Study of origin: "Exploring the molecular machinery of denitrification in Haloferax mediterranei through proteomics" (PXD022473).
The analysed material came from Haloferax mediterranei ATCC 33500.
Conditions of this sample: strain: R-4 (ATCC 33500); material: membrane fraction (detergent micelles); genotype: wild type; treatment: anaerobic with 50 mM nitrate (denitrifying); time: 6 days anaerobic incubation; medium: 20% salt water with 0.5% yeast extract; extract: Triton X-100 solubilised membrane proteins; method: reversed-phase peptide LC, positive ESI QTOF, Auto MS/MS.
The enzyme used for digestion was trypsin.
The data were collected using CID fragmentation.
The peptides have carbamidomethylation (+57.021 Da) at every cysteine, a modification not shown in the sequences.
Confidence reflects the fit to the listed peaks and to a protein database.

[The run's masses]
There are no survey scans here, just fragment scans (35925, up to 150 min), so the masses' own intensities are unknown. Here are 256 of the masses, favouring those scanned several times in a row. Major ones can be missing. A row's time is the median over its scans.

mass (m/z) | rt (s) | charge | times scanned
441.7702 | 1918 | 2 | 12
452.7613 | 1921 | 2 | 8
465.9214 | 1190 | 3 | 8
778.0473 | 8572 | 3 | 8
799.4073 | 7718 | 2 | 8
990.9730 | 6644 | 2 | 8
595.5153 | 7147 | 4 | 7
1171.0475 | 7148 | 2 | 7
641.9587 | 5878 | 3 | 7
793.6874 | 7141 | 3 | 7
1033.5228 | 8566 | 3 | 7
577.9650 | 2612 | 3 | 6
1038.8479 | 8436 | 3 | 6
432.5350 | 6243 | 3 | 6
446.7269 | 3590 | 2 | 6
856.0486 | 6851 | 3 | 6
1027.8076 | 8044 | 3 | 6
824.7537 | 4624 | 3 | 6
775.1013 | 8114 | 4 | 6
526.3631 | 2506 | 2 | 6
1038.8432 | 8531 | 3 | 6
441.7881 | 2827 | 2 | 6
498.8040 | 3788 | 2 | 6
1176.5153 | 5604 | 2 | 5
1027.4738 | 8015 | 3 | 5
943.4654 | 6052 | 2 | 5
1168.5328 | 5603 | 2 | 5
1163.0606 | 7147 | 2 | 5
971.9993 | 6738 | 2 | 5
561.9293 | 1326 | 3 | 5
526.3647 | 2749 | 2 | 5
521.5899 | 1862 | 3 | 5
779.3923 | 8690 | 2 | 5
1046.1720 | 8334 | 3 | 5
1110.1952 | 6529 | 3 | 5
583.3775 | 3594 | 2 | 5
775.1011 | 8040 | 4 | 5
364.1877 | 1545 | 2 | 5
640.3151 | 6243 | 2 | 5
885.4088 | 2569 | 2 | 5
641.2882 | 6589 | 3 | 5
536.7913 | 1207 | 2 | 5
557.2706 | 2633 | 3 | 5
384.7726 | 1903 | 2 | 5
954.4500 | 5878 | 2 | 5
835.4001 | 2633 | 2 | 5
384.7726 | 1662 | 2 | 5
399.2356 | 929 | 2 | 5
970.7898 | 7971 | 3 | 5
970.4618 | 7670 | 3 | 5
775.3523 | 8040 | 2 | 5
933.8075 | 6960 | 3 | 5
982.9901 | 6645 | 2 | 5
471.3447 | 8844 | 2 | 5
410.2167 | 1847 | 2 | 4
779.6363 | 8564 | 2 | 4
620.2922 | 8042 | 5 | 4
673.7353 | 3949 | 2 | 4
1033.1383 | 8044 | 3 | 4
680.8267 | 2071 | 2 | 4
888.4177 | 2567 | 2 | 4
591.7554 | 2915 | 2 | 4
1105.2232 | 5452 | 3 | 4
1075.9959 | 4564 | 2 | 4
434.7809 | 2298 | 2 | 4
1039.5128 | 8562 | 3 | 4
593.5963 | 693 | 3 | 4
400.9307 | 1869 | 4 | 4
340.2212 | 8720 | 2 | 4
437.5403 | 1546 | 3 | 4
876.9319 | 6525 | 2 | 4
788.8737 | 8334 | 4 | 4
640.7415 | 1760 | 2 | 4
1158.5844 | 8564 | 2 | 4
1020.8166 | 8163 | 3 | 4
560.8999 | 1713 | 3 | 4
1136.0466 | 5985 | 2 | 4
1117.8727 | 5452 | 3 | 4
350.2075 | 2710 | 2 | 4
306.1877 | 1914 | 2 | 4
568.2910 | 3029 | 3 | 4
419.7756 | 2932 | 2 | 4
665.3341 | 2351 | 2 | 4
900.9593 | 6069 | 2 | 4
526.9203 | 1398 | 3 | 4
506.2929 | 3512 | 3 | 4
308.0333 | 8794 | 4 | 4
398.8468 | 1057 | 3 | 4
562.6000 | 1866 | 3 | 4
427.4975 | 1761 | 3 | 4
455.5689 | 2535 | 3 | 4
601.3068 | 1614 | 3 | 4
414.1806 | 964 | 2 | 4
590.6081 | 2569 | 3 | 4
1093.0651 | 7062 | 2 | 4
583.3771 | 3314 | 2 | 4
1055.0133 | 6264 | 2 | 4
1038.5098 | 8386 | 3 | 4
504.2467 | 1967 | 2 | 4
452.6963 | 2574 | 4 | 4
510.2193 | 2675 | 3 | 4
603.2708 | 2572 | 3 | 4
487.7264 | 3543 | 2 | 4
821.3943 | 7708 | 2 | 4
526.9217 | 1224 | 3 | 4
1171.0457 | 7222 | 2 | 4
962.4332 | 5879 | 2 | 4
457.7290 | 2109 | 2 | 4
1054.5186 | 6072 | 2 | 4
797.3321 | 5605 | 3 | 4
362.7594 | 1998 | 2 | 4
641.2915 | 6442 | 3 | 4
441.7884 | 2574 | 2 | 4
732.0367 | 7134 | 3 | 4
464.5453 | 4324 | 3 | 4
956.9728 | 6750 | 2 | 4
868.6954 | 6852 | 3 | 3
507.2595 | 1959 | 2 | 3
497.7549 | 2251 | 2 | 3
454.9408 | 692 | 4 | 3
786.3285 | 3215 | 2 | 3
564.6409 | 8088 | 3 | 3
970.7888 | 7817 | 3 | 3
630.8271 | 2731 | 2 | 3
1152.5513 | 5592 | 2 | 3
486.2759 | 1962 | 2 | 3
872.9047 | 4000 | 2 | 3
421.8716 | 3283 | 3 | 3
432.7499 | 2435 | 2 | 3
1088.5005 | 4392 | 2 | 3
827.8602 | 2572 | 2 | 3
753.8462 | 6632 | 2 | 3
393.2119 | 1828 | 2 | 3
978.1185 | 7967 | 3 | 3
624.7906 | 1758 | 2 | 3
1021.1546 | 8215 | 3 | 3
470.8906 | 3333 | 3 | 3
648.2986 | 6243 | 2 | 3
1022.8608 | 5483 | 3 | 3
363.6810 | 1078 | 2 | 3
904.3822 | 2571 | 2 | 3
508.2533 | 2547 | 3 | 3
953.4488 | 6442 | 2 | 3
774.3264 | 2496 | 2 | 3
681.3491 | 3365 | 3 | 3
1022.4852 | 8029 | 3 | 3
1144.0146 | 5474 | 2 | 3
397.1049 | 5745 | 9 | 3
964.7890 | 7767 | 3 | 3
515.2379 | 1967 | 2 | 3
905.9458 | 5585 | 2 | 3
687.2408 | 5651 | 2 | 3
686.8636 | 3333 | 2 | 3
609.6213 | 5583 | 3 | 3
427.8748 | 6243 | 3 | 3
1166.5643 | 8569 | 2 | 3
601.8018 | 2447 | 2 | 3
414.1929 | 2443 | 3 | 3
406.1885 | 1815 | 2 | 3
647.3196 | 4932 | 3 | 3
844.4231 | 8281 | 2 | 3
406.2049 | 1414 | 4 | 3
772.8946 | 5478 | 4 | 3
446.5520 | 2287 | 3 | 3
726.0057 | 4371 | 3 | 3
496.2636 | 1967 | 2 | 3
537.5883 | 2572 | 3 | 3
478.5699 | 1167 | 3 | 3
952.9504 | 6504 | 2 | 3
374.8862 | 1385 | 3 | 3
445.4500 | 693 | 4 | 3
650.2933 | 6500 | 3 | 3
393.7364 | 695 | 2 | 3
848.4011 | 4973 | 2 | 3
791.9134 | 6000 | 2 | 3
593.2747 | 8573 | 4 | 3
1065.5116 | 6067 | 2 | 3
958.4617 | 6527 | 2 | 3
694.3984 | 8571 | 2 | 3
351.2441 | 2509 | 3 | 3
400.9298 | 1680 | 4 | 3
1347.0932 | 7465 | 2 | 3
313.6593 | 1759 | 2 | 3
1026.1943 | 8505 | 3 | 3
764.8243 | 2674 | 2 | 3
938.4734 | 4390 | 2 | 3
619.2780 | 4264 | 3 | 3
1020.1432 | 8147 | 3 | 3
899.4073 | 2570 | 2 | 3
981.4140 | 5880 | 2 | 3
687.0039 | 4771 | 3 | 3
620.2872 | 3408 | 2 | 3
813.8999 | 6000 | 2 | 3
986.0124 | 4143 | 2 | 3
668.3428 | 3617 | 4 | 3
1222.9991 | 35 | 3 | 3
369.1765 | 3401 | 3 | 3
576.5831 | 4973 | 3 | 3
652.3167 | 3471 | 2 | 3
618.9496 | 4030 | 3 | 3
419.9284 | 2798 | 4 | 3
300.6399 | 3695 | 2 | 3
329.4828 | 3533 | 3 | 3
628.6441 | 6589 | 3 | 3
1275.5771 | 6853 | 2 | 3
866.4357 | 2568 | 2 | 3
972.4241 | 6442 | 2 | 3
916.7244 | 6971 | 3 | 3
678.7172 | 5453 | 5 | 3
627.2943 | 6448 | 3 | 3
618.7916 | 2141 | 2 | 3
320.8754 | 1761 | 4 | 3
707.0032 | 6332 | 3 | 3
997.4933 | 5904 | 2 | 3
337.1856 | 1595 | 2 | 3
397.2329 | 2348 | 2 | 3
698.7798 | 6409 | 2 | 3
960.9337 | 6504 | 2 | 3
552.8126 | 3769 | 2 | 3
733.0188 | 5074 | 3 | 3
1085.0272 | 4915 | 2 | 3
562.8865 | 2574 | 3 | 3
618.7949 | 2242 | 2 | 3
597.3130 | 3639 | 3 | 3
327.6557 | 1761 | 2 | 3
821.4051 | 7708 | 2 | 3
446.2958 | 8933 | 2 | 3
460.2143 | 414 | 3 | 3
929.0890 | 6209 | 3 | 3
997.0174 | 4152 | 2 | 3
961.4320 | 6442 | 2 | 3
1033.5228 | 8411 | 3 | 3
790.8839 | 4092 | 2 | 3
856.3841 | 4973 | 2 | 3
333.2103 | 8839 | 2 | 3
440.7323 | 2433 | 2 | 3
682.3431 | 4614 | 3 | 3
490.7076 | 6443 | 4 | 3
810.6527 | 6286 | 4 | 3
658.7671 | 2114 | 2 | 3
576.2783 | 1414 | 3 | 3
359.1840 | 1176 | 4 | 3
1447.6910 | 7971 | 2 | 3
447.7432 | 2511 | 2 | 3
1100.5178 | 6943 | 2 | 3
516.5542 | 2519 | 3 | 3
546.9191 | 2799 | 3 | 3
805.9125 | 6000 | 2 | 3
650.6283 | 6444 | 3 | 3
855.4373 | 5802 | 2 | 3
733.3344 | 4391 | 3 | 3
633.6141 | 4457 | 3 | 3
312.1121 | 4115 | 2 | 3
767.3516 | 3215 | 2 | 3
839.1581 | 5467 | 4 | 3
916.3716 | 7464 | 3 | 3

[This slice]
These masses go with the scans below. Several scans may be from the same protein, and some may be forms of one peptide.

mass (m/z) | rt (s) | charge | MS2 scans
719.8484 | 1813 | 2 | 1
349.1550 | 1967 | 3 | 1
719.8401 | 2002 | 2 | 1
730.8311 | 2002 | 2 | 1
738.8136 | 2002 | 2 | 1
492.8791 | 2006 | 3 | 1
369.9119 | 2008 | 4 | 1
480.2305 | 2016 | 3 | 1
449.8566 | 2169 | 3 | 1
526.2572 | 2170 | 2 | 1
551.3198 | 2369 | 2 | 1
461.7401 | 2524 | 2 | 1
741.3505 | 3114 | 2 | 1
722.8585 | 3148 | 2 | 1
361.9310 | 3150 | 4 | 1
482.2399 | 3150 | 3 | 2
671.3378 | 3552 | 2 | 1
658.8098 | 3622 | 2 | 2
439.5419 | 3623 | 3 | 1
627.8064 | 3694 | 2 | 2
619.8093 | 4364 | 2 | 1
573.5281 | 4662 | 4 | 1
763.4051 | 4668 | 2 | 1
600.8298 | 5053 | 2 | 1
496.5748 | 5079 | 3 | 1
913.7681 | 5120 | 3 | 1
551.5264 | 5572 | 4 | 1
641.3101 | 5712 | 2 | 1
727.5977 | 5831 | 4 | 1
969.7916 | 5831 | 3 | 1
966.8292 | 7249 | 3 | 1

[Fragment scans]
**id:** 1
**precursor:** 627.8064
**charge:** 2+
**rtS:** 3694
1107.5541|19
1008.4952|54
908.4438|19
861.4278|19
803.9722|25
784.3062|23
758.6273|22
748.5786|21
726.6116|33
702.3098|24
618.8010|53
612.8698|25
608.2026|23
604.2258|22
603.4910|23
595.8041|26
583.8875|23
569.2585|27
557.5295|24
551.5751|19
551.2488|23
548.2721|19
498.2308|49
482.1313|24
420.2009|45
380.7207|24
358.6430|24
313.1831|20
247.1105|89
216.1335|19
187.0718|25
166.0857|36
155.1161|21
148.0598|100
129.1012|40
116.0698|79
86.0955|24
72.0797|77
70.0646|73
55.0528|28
ID: VM(+15.99)TLDRFDLE
Estimated probability: 60%
From: Catalase-peroxidase (perA, I3R5Q4), if the peptide is right
Fragment ions: immonium V = 72.08, immonium L/I = 86.10, y1 = 148.06, b2 = 247.11, y9-18(2+) = 569.26, parent-64(2+) = 595.80, parent-18(2+) = 618.80, b7-18 = 861.43, y8 = 1008.50, b9 = 1107.55

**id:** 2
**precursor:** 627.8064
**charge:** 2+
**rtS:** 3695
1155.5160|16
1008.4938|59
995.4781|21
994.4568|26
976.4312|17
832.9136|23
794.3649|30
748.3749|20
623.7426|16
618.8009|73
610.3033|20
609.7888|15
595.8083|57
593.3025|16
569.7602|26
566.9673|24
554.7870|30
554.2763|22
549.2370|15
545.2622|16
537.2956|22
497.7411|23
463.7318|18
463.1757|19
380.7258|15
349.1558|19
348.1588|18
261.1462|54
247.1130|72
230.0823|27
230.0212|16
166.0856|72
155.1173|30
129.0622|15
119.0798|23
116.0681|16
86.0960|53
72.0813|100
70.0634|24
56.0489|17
ID: VM(+15.99)TLDRFDLE
Estimated probability: 99%
From: Catalase-peroxidase (perA, I3R5Q4)
Fragment ions: immonium V = 72.08, immonium L/I = 86.10, b2 = 247.11, y2 = 261.15, b3 = 348.16, b8(2+) = 497.74, b9(2+) = 554.28, y9-17(2+) = 569.76, parent-64(2+) = 595.81, parent-18(2+) = 618.80, y6 = 794.36, b8 = 994.46, y8 = 1008.49, y9 = 1155.52

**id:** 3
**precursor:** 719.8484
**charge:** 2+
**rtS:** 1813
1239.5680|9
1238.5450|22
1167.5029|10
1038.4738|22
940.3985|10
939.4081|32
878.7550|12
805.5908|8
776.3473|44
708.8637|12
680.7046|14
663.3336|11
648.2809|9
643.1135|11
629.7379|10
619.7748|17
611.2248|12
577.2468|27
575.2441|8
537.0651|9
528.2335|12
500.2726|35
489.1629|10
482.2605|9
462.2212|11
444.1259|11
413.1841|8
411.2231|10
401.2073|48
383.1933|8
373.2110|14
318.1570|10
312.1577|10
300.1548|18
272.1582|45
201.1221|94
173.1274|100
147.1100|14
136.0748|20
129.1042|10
ID: TVAEVYGAADGEEK
Estimated probability: 90%
From: Catalase-peroxidase (perA, I3R5Q4)
Fragment ions: immonium Y = 136.07, y1 = 147.11, a2 = 173.13, b2 = 201.12, b3 = 272.16, internal-VAE = 300.15, b4-18 = 383.19, b4 = 401.21, y4 = 462.22, b5-18 = 482.26, b5 = 500.27, y5 = 577.25, y12(2+) = 619.77, y6 = 648.28, b6 = 663.33, y8 = 776.35, y9 = 939.41, y10 = 1038.47, y11 = 1167.50, y12 = 1238.55

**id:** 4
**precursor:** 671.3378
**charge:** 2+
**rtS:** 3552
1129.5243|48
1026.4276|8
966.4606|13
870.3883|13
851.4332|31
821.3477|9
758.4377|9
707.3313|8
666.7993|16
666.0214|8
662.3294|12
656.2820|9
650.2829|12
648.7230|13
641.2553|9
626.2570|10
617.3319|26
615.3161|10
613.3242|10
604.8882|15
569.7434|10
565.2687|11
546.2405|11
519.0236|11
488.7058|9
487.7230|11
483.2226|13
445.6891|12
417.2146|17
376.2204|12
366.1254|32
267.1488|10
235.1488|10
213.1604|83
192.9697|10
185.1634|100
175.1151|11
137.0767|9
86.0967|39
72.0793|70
ID: LVYDSFSNQLR
Estimated probability: 40%
From: Superoxide dismutase (sodA, I3R8L9), if the peptide is right
Fragment ions: immonium V = 72.08, immonium L/I = 86.10, a2 = 185.16, b2 = 213.16, internal-YDS = 366.13, b3 = 376.22, y7-18(2+) = 417.21, y9(2+) = 565.27, y5 = 617.33, parent-18(2+) = 662.33, b6-18 = 707.33, y7 = 851.43, y8 = 966.46, y9 = 1129.52

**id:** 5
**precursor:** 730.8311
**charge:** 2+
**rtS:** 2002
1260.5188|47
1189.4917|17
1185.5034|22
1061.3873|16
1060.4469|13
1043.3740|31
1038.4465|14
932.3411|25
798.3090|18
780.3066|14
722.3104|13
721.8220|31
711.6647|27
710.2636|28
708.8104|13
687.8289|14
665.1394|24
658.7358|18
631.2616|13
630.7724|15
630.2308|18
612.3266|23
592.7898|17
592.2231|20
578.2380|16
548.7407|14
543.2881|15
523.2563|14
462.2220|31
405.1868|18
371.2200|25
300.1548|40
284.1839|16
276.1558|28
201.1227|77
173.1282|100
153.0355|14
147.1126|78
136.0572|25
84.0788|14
Relative to scan 3, the neutral mass is about 21.97 Da heavier. Shared peaks include scan 3's b2, y1 and y4. Moved by the same mass, divided by the ion's charge: that scan's y8 to 798.31, y10 to 1060.45, y11 to 1189.49, y12 to 1260.52, y12(2+) to 630.77.
ID: TVAEVYGAADGEEK with a sodium ion in place of a proton (+21.982 Da); the site is not settled
Estimated probability: 90%
From: Catalase-peroxidase (perA, I3R5Q4)
Fragment ions: y1 = 147.11, a2 = 173.13, b2 = 201.12, y2 = 276.16, internal-VAE = 300.15, y4 = 462.22, y12(2+) = 630.77, parent-18(2+) = 721.82, parent-17(2+) = 722.31, y8-18 = 780.31, y8 = 798.31, b11-18 = 1038.45, y10 = 1060.45, b12 = 1185.50, y11 = 1189.49, y12 = 1260.52

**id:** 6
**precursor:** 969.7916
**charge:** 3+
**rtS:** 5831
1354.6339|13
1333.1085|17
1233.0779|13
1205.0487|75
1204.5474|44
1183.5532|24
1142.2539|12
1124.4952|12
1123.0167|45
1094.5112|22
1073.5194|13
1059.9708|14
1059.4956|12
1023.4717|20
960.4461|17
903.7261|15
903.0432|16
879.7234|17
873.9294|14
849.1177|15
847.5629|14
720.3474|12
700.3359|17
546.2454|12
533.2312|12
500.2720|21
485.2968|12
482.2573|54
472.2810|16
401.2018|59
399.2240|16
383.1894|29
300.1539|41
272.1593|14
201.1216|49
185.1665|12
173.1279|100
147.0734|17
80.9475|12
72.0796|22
ID: unassigned

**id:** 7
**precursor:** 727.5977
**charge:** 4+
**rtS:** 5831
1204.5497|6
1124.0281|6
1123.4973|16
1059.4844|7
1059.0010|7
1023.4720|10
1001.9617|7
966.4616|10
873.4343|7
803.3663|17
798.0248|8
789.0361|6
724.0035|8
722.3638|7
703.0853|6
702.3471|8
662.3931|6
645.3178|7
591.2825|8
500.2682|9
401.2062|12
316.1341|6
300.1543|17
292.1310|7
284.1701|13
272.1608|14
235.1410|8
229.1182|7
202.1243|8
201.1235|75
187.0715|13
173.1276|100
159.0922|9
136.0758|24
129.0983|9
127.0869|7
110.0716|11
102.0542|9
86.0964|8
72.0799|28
ID: none found

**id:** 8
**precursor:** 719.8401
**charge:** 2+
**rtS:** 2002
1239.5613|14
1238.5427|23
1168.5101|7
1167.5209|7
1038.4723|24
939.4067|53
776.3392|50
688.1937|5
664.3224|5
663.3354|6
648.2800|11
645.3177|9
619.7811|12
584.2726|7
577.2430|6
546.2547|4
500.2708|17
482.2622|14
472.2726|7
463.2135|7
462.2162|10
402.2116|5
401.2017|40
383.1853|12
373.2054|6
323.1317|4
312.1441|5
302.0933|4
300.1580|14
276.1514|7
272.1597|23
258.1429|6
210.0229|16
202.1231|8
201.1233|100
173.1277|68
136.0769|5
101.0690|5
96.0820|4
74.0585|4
Same precursor as scan 3, but 3 min later. Shared peaks include that scan's y5, y6, y8, y9, y10, y11, y12 and y12(2+).
ID: TVAEVYGAADGEEK
Estimated probability: 99%
From: Catalase-peroxidase (perA, I3R5Q4)
Fragment ions: immonium T = 74.06, immonium Y = 136.08, a2 = 173.13, b2 = 201.12, y2-18 = 258.14, b3 = 272.16, y2 = 276.15, a4 = 373.21, b4-18 = 383.19, b4 = 401.20, y4 = 462.22, a5 = 472.27, b5-18 = 482.26, b5 = 500.27, y5 = 577.24, y11(2+) = 584.27, y12(2+) = 619.78, b6-18 = 645.32, y6 = 648.28, b6 = 663.34, y8 = 776.34, y9 = 939.41, y10 = 1038.47, y11 = 1167.52, y12 = 1238.54

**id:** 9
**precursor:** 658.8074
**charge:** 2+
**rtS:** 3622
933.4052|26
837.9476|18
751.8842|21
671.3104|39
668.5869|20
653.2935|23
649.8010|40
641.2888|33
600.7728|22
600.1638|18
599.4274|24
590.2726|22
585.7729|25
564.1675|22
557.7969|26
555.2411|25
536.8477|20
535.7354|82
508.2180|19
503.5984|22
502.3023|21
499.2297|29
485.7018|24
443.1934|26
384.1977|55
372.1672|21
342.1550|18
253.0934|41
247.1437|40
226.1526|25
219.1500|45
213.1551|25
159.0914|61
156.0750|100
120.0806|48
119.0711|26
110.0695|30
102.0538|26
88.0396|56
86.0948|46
ID: FVHDFVETWH
Estimated probability: 99%
From: Catalase-peroxidase (perA, I3R5Q4)
Fragment ions: immonium D = 88.04, immonium E = 102.05, immonium H = 110.07, immonium F = 120.08, y1 = 156.08, immonium W = 159.09, a2 = 219.15, b2 = 247.14, internal-HD = 253.09, y2 = 342.16, b3 = 384.20, y3 = 443.19, b4 = 499.23, y8(2+) = 535.74, parent-18(2+) = 649.80, y5-18 = 653.29, y5 = 671.31, y7 = 933.41

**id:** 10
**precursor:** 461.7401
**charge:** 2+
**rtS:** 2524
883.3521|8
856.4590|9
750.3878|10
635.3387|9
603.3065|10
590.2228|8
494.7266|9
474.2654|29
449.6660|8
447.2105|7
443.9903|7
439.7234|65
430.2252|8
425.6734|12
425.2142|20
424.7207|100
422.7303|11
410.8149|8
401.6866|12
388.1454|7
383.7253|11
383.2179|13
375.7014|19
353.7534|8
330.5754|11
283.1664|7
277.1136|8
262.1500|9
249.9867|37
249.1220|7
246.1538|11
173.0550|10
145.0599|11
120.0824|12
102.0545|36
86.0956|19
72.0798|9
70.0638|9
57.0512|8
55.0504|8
ID: TFADELAR
Estimated probability: 30%
From: 2-succinyl-5-enolpyruvyl-6-hydroxy-3-cyclohexene-1-carboxylate synthase (menD, I3R4S9), if the peptide is right
Fragment ions: immonium L/I = 86.10, immonium E = 102.05, immonium F = 120.08, y2 = 246.15, b2 = 249.12, y5 = 603.31

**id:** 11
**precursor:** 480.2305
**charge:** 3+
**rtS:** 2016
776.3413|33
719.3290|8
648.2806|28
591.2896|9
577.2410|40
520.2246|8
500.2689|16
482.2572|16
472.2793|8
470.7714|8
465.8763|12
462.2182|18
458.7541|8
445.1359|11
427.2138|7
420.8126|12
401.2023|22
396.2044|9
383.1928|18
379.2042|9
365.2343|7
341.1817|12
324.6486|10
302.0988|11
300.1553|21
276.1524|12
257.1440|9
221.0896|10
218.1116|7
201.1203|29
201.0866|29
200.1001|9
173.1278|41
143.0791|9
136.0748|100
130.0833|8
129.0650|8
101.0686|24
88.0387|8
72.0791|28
The same neutral mass as scan 8, in a different charge state and at about the same time. Shared peaks include that scan's b2, b4, b5, y2, y4, y5, y6 and y8.
ID: TVAEVYGAADGEEK
Estimated probability: 99%
From: Catalase-peroxidase (perA, I3R5Q4)
Fragment ions: immonium V = 72.08, immonium D = 88.04, internal-GA = 129.07, immonium Y = 136.07, a2 = 173.13, internal-GAA = 200.10, internal-AE = 201.09, b2 = 201.12, internal-YG = 221.09, y2 = 276.15, internal-VAE = 300.16, internal-DGE = 302.10, y6(2+) = 324.65, b4-18 = 383.19, b4 = 401.20, y4 = 462.22, b5-18 = 482.26, b5 = 500.27, y5 = 577.24, y6 = 648.28, y7 = 719.33, y8 = 776.34

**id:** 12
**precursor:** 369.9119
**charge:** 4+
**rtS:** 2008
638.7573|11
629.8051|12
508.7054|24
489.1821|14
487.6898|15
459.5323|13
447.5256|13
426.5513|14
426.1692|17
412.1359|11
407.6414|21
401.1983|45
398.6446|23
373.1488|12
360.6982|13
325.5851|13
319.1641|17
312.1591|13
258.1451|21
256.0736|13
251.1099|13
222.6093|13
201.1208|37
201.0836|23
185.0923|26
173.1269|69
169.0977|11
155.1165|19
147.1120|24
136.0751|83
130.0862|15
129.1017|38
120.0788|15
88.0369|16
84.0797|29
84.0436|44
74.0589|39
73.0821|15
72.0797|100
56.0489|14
ID: TVAEVYGAADGEEK + a calcium ion in place of two protons (+37.947 Da) (site open)
Estimated probability: 40%
From: Catalase-peroxidase (perA, I3R5Q4), if the peptide is right
Fragment ions: immonium V = 72.08, immonium V isotope = 73.08, y1(2+) = 74.06, immonium E-18 = 84.04, immonium K-17 = 84.08, y1-18 = 129.10, y1-17 = 130.09, immonium Y = 136.08, y1 = 147.11, a2 = 173.13, internal-AE = 201.08, b2 = 201.12, y4-18(2+) = 222.61, y2-18 = 258.15, y8-18(2+) = 398.64, b4 = 401.20, y8(2+) = 407.64, y9(2+) = 489.18, y12(2+) = 638.76

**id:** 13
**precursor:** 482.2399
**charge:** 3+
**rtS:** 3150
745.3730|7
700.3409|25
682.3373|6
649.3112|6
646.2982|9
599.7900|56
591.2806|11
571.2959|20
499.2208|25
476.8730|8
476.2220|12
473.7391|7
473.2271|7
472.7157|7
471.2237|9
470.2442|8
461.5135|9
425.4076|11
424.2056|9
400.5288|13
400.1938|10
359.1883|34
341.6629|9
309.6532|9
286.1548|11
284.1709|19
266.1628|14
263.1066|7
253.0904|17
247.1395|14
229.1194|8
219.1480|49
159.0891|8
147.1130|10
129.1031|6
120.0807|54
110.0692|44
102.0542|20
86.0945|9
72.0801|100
Relative to scan 9, the neutral mass is about 128.10 Da heavier. Recurring here: that scan's b2 and b4. Shifted by that mass, divided by the ion's charge: that scan's y1 to 284.17 (y2 here), y2 to 470.24 (y3 here), y3 to 571.30 (y4 here), y8(2+) to 599.79 (y9(2+) here).
ID: FVHDFVETWHK
Estimated probability: 99%
From: Catalase-peroxidase (perA, I3R5Q4)
Fragment ions: immonium V = 72.08, immonium E = 102.05, immonium H = 110.07, immonium F = 120.08, y1-18 = 129.10, y1 = 147.11, immonium W = 159.09, a2 = 219.15, internal-VE = 229.12, b2 = 247.14, internal-HD = 253.09, y2-18 = 266.16, y2 = 284.17, y4(2+) = 286.15, y5-18(2+) = 341.66, y9(3+) = 400.19, y9(3+) isotope = 400.53, y3 = 470.24, y7(2+) = 473.74, b4 = 499.22, y4 = 571.30, y9-17(2+) = 591.28, y9(2+) = 599.79, b5 = 646.30, y10(2+) = 649.31, y5-18 = 682.34, y5 = 700.34, b6 = 745.37

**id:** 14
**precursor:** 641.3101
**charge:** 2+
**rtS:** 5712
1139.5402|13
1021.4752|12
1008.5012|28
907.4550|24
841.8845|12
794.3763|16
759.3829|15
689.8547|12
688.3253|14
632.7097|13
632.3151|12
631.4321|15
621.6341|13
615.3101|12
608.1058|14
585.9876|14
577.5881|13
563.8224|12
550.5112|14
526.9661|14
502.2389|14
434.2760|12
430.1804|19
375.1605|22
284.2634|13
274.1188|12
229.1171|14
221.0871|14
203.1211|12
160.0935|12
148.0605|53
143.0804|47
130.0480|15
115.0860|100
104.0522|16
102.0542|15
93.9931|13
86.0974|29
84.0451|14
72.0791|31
Against scan 2, this peptide measures about 27.01 Da heavier. The peaks in common include that scan's y6 and y8. Moved by the same mass: that scan's b2 to 274.12, b8 to 1021.48.
ID: (+43.01)-VMTLDRFDLE
Estimated probability: 90%
From: Catalase-peroxidase (perA, I3R5Q4)
Fragment ions: immonium V = 72.08, immonium E-18 = 84.05, immonium L/I = 86.10, immonium E = 102.05, immonium M = 104.05, a1 = 115.09, y1-18 = 130.05, b1 = 143.08, y1 = 148.06, internal-LD = 229.12, b2 = 274.12, b8-18(2+) = 502.24, parent-18(2+) = 632.32, b6 = 759.38, y6 = 794.38, y7 = 907.46, y8 = 1008.50, b8 = 1021.48, y9 = 1139.54

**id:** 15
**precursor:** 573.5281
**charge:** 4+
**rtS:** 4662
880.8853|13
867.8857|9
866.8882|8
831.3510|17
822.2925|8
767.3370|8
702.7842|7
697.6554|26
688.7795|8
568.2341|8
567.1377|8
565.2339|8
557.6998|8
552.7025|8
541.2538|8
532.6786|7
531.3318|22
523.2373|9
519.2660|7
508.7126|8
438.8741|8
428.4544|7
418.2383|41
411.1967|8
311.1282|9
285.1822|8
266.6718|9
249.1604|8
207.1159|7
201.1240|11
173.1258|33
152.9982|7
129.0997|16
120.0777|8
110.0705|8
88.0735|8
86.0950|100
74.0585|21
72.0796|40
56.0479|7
ID: TVALNDTLEEHDIDGVISGVR and a calcium ion in place of two protons (+37.947 Da), position not fixed by the fragments
Estimated probability: 40%
From: Nodulation protein (cysH, I3R3J2), if the peptide is right
Fragment ions: immonium V = 72.08, immonium T = 74.06, immonium L/I = 86.10, immonium H = 110.07, a2 = 173.13, b2 = 201.12, y4 = 418.24, y5 = 531.33, b12(2+) = 688.78, y19(3+) = 697.66, b15(2+) = 831.35, b16(2+) = 880.89

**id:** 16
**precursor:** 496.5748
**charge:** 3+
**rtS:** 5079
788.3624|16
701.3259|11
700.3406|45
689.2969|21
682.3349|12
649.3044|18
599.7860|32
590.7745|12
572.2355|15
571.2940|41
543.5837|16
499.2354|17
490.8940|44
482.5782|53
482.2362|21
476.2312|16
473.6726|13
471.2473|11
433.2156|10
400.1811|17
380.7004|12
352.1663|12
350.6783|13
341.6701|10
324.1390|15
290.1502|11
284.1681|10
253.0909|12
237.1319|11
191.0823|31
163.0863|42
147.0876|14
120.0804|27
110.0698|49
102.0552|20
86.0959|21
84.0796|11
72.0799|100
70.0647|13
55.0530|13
Relative to scan 13, this peptide measures about 43.00 Da heavier. Recurring here: that scan's y2, y4, y5 and y9(2+). Shifted by that mass: scan 13's b2 to 290.15, b5 to 689.30, b6 to 788.36.
ID: (+43.01)-FVHDFVETWHK
Estimated probability: 85%
From: Catalase-peroxidase (perA, I3R5Q4)
Fragment ions: immonium V = 72.08, immonium K-17 = 84.08, immonium E = 102.06, immonium H = 110.07, immonium F = 120.08, a1 = 163.09, b1 = 191.08, internal-HD = 253.09, y2 = 284.17, b2 = 290.15, y5-18(2+) = 341.67, y5(2+) = 350.68, y10(3+) = 433.22, parent-17(3+) = 490.89, y4 = 571.29, y9-18(2+) = 590.77, y9(2+) = 599.79, y5-18 = 682.33, b5 = 689.30, y5 = 700.34, b6 = 788.36

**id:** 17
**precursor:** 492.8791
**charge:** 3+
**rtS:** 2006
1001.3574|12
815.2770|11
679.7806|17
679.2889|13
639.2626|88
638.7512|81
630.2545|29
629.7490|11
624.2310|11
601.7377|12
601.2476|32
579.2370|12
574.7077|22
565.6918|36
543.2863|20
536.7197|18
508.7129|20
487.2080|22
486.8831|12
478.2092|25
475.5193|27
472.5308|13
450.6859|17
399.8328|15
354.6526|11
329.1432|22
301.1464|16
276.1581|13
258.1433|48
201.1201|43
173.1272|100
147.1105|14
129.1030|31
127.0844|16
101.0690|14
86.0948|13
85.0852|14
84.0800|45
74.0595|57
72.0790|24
ID: no peptide assigned

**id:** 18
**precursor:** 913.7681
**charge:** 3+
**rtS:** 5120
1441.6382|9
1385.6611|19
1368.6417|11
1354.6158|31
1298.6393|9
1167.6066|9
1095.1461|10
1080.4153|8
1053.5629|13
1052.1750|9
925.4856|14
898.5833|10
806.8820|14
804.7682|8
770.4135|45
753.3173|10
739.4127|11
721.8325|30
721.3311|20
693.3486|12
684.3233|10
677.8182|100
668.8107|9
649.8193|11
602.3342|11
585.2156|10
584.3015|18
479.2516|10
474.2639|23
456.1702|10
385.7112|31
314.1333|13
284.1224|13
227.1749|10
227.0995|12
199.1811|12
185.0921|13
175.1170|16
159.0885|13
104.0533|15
ID: ILHDLFWQNMSPEGGDEPAGALADR
Estimated probability: 90%
From: Superoxide dismutase (sodA, I3R8L9)
Fragment ions: immonium M = 104.05, y1 = 175.12, internal-SP = 185.09, a2 = 199.18, b2 = 227.17, internal-PEG = 284.12, internal-SPE = 314.13, y8(2+) = 385.71, internal-PEGGD = 456.17, y4 = 474.26, b9(2+) = 584.30, internal-PEGGDE = 585.22, y6 = 602.33, b10(2+) = 649.82, y14-18(2+) = 668.81, y14(2+) = 677.82, b11-18(2+) = 684.32, b11(2+) = 693.35, y15(2+) = 721.33, y15(2+) isotope = 721.83, b6 = 739.41, y8 = 770.41, b7 = 925.49, b8 = 1053.56, b9 = 1167.61, b10 = 1298.64, y14 = 1354.62, b11-17 = 1368.64, b11 = 1385.66, y15 = 1441.64

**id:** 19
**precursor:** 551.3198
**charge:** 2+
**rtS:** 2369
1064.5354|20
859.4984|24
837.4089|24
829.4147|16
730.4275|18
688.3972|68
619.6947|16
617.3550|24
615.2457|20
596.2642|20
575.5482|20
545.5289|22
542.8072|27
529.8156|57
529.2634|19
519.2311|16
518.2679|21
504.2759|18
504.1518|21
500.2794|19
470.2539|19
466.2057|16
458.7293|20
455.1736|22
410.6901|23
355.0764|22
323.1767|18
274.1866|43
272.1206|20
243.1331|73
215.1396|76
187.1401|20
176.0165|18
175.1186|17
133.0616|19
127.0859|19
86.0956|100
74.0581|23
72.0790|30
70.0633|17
ID: IEK(+43.01)AIEVTR
Estimated probability: 90%
From: Nodulation protein (cysH, I3R3J2)
Fragment ions: immonium V = 72.08, immonium L/I = 86.10, y1 = 175.12, a2 = 215.14, b2 = 243.13, y4 = 504.28, parent-17(2+) = 542.81, y5 = 617.36, y6 = 688.40, y7 = 859.50

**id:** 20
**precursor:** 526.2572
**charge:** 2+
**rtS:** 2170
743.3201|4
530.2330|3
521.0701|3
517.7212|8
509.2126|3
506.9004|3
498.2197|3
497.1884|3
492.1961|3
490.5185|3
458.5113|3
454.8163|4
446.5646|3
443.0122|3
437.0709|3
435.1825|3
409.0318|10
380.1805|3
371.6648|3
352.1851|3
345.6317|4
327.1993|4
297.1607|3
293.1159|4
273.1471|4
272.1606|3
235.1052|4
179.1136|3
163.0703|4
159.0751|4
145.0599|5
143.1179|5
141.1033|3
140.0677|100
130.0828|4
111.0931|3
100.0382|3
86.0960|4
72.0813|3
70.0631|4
ID: SVDETLEMK
Estimated probability: 60%
From: DNA-directed RNA polymerase subunit Rpo1N (rpoA', I3R1G2), if the peptide is right
Fragment ions: immonium V = 72.08, immonium L/I = 86.10

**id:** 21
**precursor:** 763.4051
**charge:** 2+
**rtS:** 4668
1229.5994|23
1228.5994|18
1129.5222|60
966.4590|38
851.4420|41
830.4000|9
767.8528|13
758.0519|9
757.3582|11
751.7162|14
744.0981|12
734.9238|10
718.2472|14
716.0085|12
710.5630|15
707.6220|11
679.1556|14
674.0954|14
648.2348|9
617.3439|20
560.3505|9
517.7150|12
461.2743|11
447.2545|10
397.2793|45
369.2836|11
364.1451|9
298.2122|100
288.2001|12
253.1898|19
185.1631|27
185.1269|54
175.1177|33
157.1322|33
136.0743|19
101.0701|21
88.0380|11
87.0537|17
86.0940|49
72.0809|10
ID: ALLVYDSFSNQLR
Estimated probability: 99%
From: Superoxide dismutase (sodA, I3R8L9)
Fragment ions: immonium V = 72.08, immonium L/I = 86.09, immonium N = 87.05, immonium D = 88.04, immonium Q = 101.07, immonium Y = 136.07, a2 = 157.13, y1 = 175.12, b2 = 185.13, y2 = 288.20, b3 = 298.21, a4 = 369.28, b4 = 397.28, b5 = 560.35, y5 = 617.34, y7 = 851.44, y8 = 966.46, y9 = 1129.52, y10 = 1228.60, y10 isotope = 1229.60

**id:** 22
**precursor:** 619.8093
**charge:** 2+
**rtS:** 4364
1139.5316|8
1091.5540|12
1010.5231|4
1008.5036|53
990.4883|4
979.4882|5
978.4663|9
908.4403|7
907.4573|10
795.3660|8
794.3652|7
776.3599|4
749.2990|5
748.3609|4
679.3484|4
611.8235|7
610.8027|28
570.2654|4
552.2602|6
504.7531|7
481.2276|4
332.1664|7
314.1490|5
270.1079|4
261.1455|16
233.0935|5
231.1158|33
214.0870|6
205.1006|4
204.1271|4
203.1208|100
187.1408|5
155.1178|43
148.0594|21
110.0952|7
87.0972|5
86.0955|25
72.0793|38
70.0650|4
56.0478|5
Relative to scan 2, this peptide measures about 15.99 Da lighter. The peaks in common include scan 2's y2, y6 and y8. Moved by the same mass: scan 2's b2 to 231.12, b3 to 332.17, b8 to 978.47, y9 to 1139.53.
ID: VMTLDRFDLE
Estimated probability: 99%
From: Catalase-peroxidase (perA, I3R5Q4)
Fragment ions: immonium V = 72.08, immonium L/I = 86.10, immonium L/I isotope = 87.10, y1 = 148.06, a2 = 203.12, internal-MT-28 = 205.10, b2 = 231.12, internal-MT = 233.09, y2 = 261.15, b3-18 = 314.15, b3 = 332.17, b8-17(2+) = 481.23, y8(2+) = 504.75, y9(2+) = 570.27, parent-18(2+) = 610.80, y5 = 679.35, y6-18 = 776.36, y6 = 794.37, y7 = 907.46, b8 = 978.47, y8-18 = 990.49, y8 = 1008.50, b9 = 1091.55, y9 = 1139.53

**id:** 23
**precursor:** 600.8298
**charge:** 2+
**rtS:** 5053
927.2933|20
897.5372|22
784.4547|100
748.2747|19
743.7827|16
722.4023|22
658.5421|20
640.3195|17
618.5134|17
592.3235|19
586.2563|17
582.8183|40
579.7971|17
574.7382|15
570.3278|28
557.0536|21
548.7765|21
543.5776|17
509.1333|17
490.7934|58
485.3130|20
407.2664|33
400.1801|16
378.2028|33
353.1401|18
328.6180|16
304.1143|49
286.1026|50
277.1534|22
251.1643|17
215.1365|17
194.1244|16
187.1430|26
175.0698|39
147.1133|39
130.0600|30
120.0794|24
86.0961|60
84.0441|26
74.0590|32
ID: DSTLTLYFIK
Estimated probability: 99%
From: Nodulation protein (cysH, I3R3J2)
Fragment ions: immonium T = 74.06, immonium L/I = 86.10, immonium F = 120.08, y1 = 147.11, a2 = 175.07, internal-LY = 277.15, b3-18 = 286.10, b3 = 304.11, internal-TLY = 378.20, y3 = 407.27, y8-18(2+) = 490.79, y4 = 570.33, parent-17(2+) = 592.32, y6 = 784.45, y7 = 897.54

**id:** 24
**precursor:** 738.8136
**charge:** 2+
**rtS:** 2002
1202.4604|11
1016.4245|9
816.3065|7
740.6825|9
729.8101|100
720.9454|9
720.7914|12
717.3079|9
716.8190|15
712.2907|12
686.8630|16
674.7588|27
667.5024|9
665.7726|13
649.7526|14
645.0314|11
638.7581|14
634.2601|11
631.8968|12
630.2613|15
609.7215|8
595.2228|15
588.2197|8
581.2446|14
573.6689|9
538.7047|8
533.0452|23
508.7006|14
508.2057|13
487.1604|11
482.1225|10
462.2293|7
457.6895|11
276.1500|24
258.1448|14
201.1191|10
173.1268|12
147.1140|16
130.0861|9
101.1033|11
ID: TVAEVYGAADGEEK and a calcium ion in place of two protons (+37.947 Da), position not fixed by the fragments
Estimated probability: 40%
From: Catalase-peroxidase (perA, I3R5Q4), if the peptide is right
Fragment ions: y1-17 = 130.09, y1 = 147.11, a2 = 173.13, y2-18 = 258.14, y2 = 276.15, y10(2+) = 538.70, y12(2+) = 638.76, parent-18(2+) = 729.81

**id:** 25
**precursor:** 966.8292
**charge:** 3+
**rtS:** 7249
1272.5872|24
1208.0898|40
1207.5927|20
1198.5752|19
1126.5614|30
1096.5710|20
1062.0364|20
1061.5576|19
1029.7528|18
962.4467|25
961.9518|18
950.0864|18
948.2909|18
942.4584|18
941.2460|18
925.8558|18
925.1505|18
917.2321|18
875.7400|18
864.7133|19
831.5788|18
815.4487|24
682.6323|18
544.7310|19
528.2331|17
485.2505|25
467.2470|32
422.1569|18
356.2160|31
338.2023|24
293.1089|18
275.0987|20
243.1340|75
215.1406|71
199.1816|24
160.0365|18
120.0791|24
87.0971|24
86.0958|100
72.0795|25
ID: EILEYEEDTFPFLLDTYVGNHLLK
Estimated probability: 60%
From: Nodulation protein (cysH, I3R3J2), if the peptide is right
Fragment ions: immonium V = 72.08, immonium L/I = 86.10, immonium F = 120.08, a2 = 215.14, b2 = 243.13, internal-EY-18 = 275.10, internal-EY = 293.11, b3-18 = 338.20, b3 = 356.22, internal-EYE = 422.16, b4-18 = 467.25, y14(2+) = 815.45, y20(2+) = 1207.59, y20(2+) isotope = 1208.09

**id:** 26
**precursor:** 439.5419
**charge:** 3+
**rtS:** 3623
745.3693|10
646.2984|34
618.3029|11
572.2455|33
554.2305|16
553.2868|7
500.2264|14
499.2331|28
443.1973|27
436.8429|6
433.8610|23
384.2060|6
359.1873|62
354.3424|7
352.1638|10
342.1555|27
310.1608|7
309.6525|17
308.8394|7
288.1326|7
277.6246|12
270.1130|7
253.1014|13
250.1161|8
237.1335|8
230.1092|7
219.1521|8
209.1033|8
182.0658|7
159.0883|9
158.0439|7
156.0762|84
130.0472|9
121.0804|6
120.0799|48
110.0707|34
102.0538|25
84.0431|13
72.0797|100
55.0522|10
Same neutral mass as scan 9, at another charge and at about the same time. The peaks in common include scan 9's b3, b4, y1, y2 and y3.
ID: FVHDFVETWH
Estimated probability: 99%
From: Catalase-peroxidase (perA, I3R5Q4)
Fragment ions: immonium V = 72.08, immonium E-18 = 84.04, immonium E = 102.05, immonium H = 110.07, immonium F = 120.08, y1 = 156.08, a2 = 219.15, internal-VH = 237.13, b4(2+) = 250.12, y4-18(2+) = 277.62, internal-TW = 288.13, y2 = 342.16, internal-VHD = 352.16, b3 = 384.21, parent-17(3+) = 433.86, y3 = 443.20, b4 = 499.23, y4-18 = 554.23, y4 = 572.25, a5 = 618.30, b5 = 646.30, b6 = 745.37

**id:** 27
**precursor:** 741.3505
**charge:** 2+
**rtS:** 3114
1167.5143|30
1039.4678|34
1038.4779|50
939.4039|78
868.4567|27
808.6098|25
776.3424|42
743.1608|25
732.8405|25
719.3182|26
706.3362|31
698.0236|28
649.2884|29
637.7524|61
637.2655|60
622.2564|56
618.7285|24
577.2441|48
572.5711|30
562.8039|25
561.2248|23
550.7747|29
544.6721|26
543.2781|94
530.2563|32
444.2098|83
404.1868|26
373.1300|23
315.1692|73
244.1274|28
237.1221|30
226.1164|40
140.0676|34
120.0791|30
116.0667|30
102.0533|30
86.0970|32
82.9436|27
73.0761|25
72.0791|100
Against scan 3, this peptide measures about 43.00 Da heavier. Shared peaks include scan 3's y5, y8, y9, y10 and y11. Moved by the same mass: scan 3's b2 to 244.13, b3 to 315.17, b4 to 444.21, b5 to 543.28, b6 to 706.34.
ID: (+43.01)-TVAEVYGAADGEEK
Estimated probability: 90%
From: Catalase-peroxidase (perA, I3R5Q4)
Fragment ions: immonium V = 72.08, immonium E = 102.05, b2-18 = 226.12, b2 = 244.13, b3 = 315.17, b4 = 444.21, b5 = 543.28, y5 = 577.24, b6 = 706.34, y7 = 719.32, parent-17(2+) = 732.84, y8 = 776.34, y9 = 939.40, y10 = 1038.48, y11 = 1167.51

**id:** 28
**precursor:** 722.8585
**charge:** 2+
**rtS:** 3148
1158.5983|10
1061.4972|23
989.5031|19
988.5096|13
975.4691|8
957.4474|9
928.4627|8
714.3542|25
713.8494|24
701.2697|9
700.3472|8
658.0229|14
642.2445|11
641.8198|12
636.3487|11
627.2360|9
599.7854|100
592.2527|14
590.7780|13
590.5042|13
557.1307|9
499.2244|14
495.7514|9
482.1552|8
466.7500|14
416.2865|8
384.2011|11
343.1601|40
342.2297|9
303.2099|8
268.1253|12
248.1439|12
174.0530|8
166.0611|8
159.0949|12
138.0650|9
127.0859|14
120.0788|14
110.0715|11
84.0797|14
Same neutral mass as scan 13, in a different charge state and at about the same time. Shared peaks include that scan's b4, y5 and y9(2+).
ID: FVHDFVETWHK
Estimated probability: 99%
From: Catalase-peroxidase (perA, I3R5Q4)
Fragment ions: immonium K-17 = 84.08, immonium H = 110.07, immonium F = 120.08, b3 = 384.20, b4 = 499.22, y9-18(2+) = 590.78, y9(2+) = 599.79, y5 = 700.35, parent-18(2+) = 713.85, parent-17(2+) = 714.35, y7-18 = 928.46, b8-18 = 957.45, b8 = 975.47, y8 = 1061.50

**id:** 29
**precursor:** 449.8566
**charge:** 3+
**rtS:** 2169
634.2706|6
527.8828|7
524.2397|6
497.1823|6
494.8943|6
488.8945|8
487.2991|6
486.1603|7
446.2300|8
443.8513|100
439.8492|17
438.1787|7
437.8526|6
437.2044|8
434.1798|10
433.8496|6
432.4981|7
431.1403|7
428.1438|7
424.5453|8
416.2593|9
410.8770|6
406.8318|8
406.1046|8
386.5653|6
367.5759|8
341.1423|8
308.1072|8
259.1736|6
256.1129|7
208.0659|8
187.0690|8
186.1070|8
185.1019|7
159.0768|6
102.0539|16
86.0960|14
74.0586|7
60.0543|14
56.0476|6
ID: EAGEFDSSAGAIR, carrying a potassium ion in place of a proton (+37.956 Da) at an undetermined site
Estimated probability: 40%
From: Superoxide dismutase (sodA, I3R8L9), if the peptide is right
Fragment ions: immonium L/I = 86.10, a1 = 102.05, y4 = 416.26, parent-18(3+) = 443.85, y5 = 487.30

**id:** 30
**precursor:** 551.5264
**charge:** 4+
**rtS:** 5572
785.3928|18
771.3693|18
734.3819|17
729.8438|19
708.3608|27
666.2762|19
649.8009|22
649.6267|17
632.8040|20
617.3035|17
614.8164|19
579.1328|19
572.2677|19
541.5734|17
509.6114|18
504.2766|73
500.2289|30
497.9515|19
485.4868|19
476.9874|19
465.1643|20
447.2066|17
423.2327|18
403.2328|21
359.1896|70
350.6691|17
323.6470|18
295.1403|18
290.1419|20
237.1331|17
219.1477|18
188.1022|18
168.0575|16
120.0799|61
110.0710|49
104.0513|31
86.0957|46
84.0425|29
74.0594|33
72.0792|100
ID: FVHDFVETWHK(+43.01)VMTLDR
Estimated probability: 25%
Other possibilities: (+43.01)-FVHDFVETWHKVMTLDR, probability 10%
From: Catalase-peroxidase (perA, I3R5Q4), if the peptide is right
Fragment ions (first sequence): immonium V = 72.08, immonium T = 74.06, immonium L/I = 86.10, immonium M = 104.05, immonium H = 110.07, immonium F = 120.08, a2 = 219.15, internal-VH = 237.13, y2 = 290.14, b5(2+) = 323.65, y6-17(2+) = 359.19, y3 = 403.23, y4 = 504.28, b9-18(2+) = 572.27, y9(2+) = 614.82, y5-18 = 617.30, b10(2+) = 649.80, y6 = 734.38

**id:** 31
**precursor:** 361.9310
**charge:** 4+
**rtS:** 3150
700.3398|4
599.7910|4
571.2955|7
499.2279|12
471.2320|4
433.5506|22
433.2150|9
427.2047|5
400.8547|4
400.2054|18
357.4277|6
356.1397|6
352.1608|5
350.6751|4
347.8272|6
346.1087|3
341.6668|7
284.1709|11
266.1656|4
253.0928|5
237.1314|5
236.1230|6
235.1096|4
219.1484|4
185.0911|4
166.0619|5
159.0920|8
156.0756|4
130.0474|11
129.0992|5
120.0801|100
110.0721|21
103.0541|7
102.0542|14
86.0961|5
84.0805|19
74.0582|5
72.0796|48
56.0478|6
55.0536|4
Same neutral mass as scan 13, at another charge and at about the same time. Shared peaks include scan 13's b4, y2, y4, y5 and y9(2+).
ID: FVHDFVETWHK
Estimated probability: 99%
From: Catalase-peroxidase (perA, I3R5Q4)
Fragment ions: immonium V = 72.08, immonium K-17 = 84.08, immonium E = 102.05, immonium H = 110.07, immonium F = 120.08, immonium W = 159.09, a2 = 219.15, internal-HD = 253.09, y2 = 284.17, y5-18(2+) = 341.67, y5(2+) = 350.68, internal-VHD = 352.16, parent-18(4+) = 357.43, y6(2+) = 400.21, y10(3+) = 433.22, a4 = 471.23, b4 = 499.23, y4 = 571.30, y9(2+) = 599.79, y5 = 700.34

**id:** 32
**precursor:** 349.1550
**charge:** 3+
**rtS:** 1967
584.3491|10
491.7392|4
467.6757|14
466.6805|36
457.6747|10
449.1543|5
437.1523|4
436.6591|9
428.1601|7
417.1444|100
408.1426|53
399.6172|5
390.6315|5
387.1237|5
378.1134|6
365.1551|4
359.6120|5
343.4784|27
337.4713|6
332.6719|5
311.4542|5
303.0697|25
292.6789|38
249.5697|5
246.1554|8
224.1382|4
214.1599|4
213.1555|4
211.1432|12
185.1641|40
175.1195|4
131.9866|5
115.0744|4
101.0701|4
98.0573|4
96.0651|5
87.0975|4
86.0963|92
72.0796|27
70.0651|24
ID: unassigned

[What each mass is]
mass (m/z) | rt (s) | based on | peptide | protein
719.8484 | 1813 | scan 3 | TVAEVYGAADGEEK | perA
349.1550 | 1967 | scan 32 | no label | -
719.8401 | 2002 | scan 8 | TVAEVYGAADGEEK | perA
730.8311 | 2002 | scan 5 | TVAEVYGAADGEEK, carrying a sodium ion in place of a proton (+21.982 Da) at an undetermined site | perA
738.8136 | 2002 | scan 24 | TVAEVYGAADGEEK and a calcium ion in place of two protons (+37.947 Da), position not fixed by the fragments (only a guess) | perA, if the peptide is right
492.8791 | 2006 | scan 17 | no label | -
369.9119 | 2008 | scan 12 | TVAEVYGAADGEEK with a calcium ion in place of two protons (+37.947 Da) (unlocalised) (only a guess) | perA, if the peptide is right
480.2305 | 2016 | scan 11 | TVAEVYGAADGEEK | perA
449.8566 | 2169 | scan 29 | EAGEFDSSAGAIR + a potassium ion in place of a proton (+37.956 Da) (site open) (only a guess) | sodA, if the peptide is right
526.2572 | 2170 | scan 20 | SVDETLEMK (uncertain) | rpoA', if the peptide is right
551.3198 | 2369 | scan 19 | IEK(+43.01)AIEVTR | cysH
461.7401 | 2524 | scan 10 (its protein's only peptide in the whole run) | TFADELAR (only a guess) | menD, if the peptide is right (rests on one peptide)
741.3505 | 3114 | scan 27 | (+43.01)-TVAEVYGAADGEEK | perA
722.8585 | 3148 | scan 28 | FVHDFVETWHK | perA
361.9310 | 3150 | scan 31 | FVHDFVETWHK | perA
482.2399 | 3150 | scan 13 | FVHDFVETWHK | perA
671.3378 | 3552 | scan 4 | LVYDSFSNQLR (only a guess) | sodA, if the peptide is right
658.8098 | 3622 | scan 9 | FVHDFVETWH | perA
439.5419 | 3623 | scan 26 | FVHDFVETWH | perA
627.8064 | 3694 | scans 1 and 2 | VM(+15.99)TLDRFDLE | perA
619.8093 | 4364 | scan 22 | VMTLDRFDLE | perA
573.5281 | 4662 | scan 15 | TVALNDTLEEHDIDGVISGVR with a calcium ion in place of two protons (+37.947 Da); the site is not settled (only a guess) | cysH, if the peptide is right
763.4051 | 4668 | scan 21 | ALLVYDSFSNQLR | sodA
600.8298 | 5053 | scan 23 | DSTLTLYFIK | cysH
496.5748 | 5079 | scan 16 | (+43.01)-FVHDFVETWHK | perA
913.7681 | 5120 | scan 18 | ILHDLFWQNMSPEGGDEPAGALADR | sodA
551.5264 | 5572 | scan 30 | FVHDFVETWHK(+43.01)VMTLDR (only a guess) | perA, if the peptide is right
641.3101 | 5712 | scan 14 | (+43.01)-VMTLDRFDLE | perA
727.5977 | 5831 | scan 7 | no label | -
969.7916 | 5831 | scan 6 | no label | -
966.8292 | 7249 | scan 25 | EILEYEEDTFPFLLDTYVGNHLLK (uncertain) | cysH, if the peptide is right

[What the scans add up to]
- Scans 2, 3, 5, 8, 9, 11, 13, 14, 16, 22, 26, 27, 28 and 31: 4 peptides of Catalase-peroxidase (perA, I3R5Q4). These scans cover residues 680-714 of its 714 residues. Scans 1, 12, 24 and 30 may belong here too.
- Scans 18 and 21: 2 peptides of Superoxide dismutase (sodA, I3R8L9). These scans cover residues 73-97 and 123-135 of its 199 residues. Scans 4 and 29 may belong here too.
- Scans 19 and 23: 2 peptides of Nodulation protein (cysH, I3R3J2). These scans cover residues 31-39 and 57-66 of its 323 residues. Scans 15 and 25 may belong here too.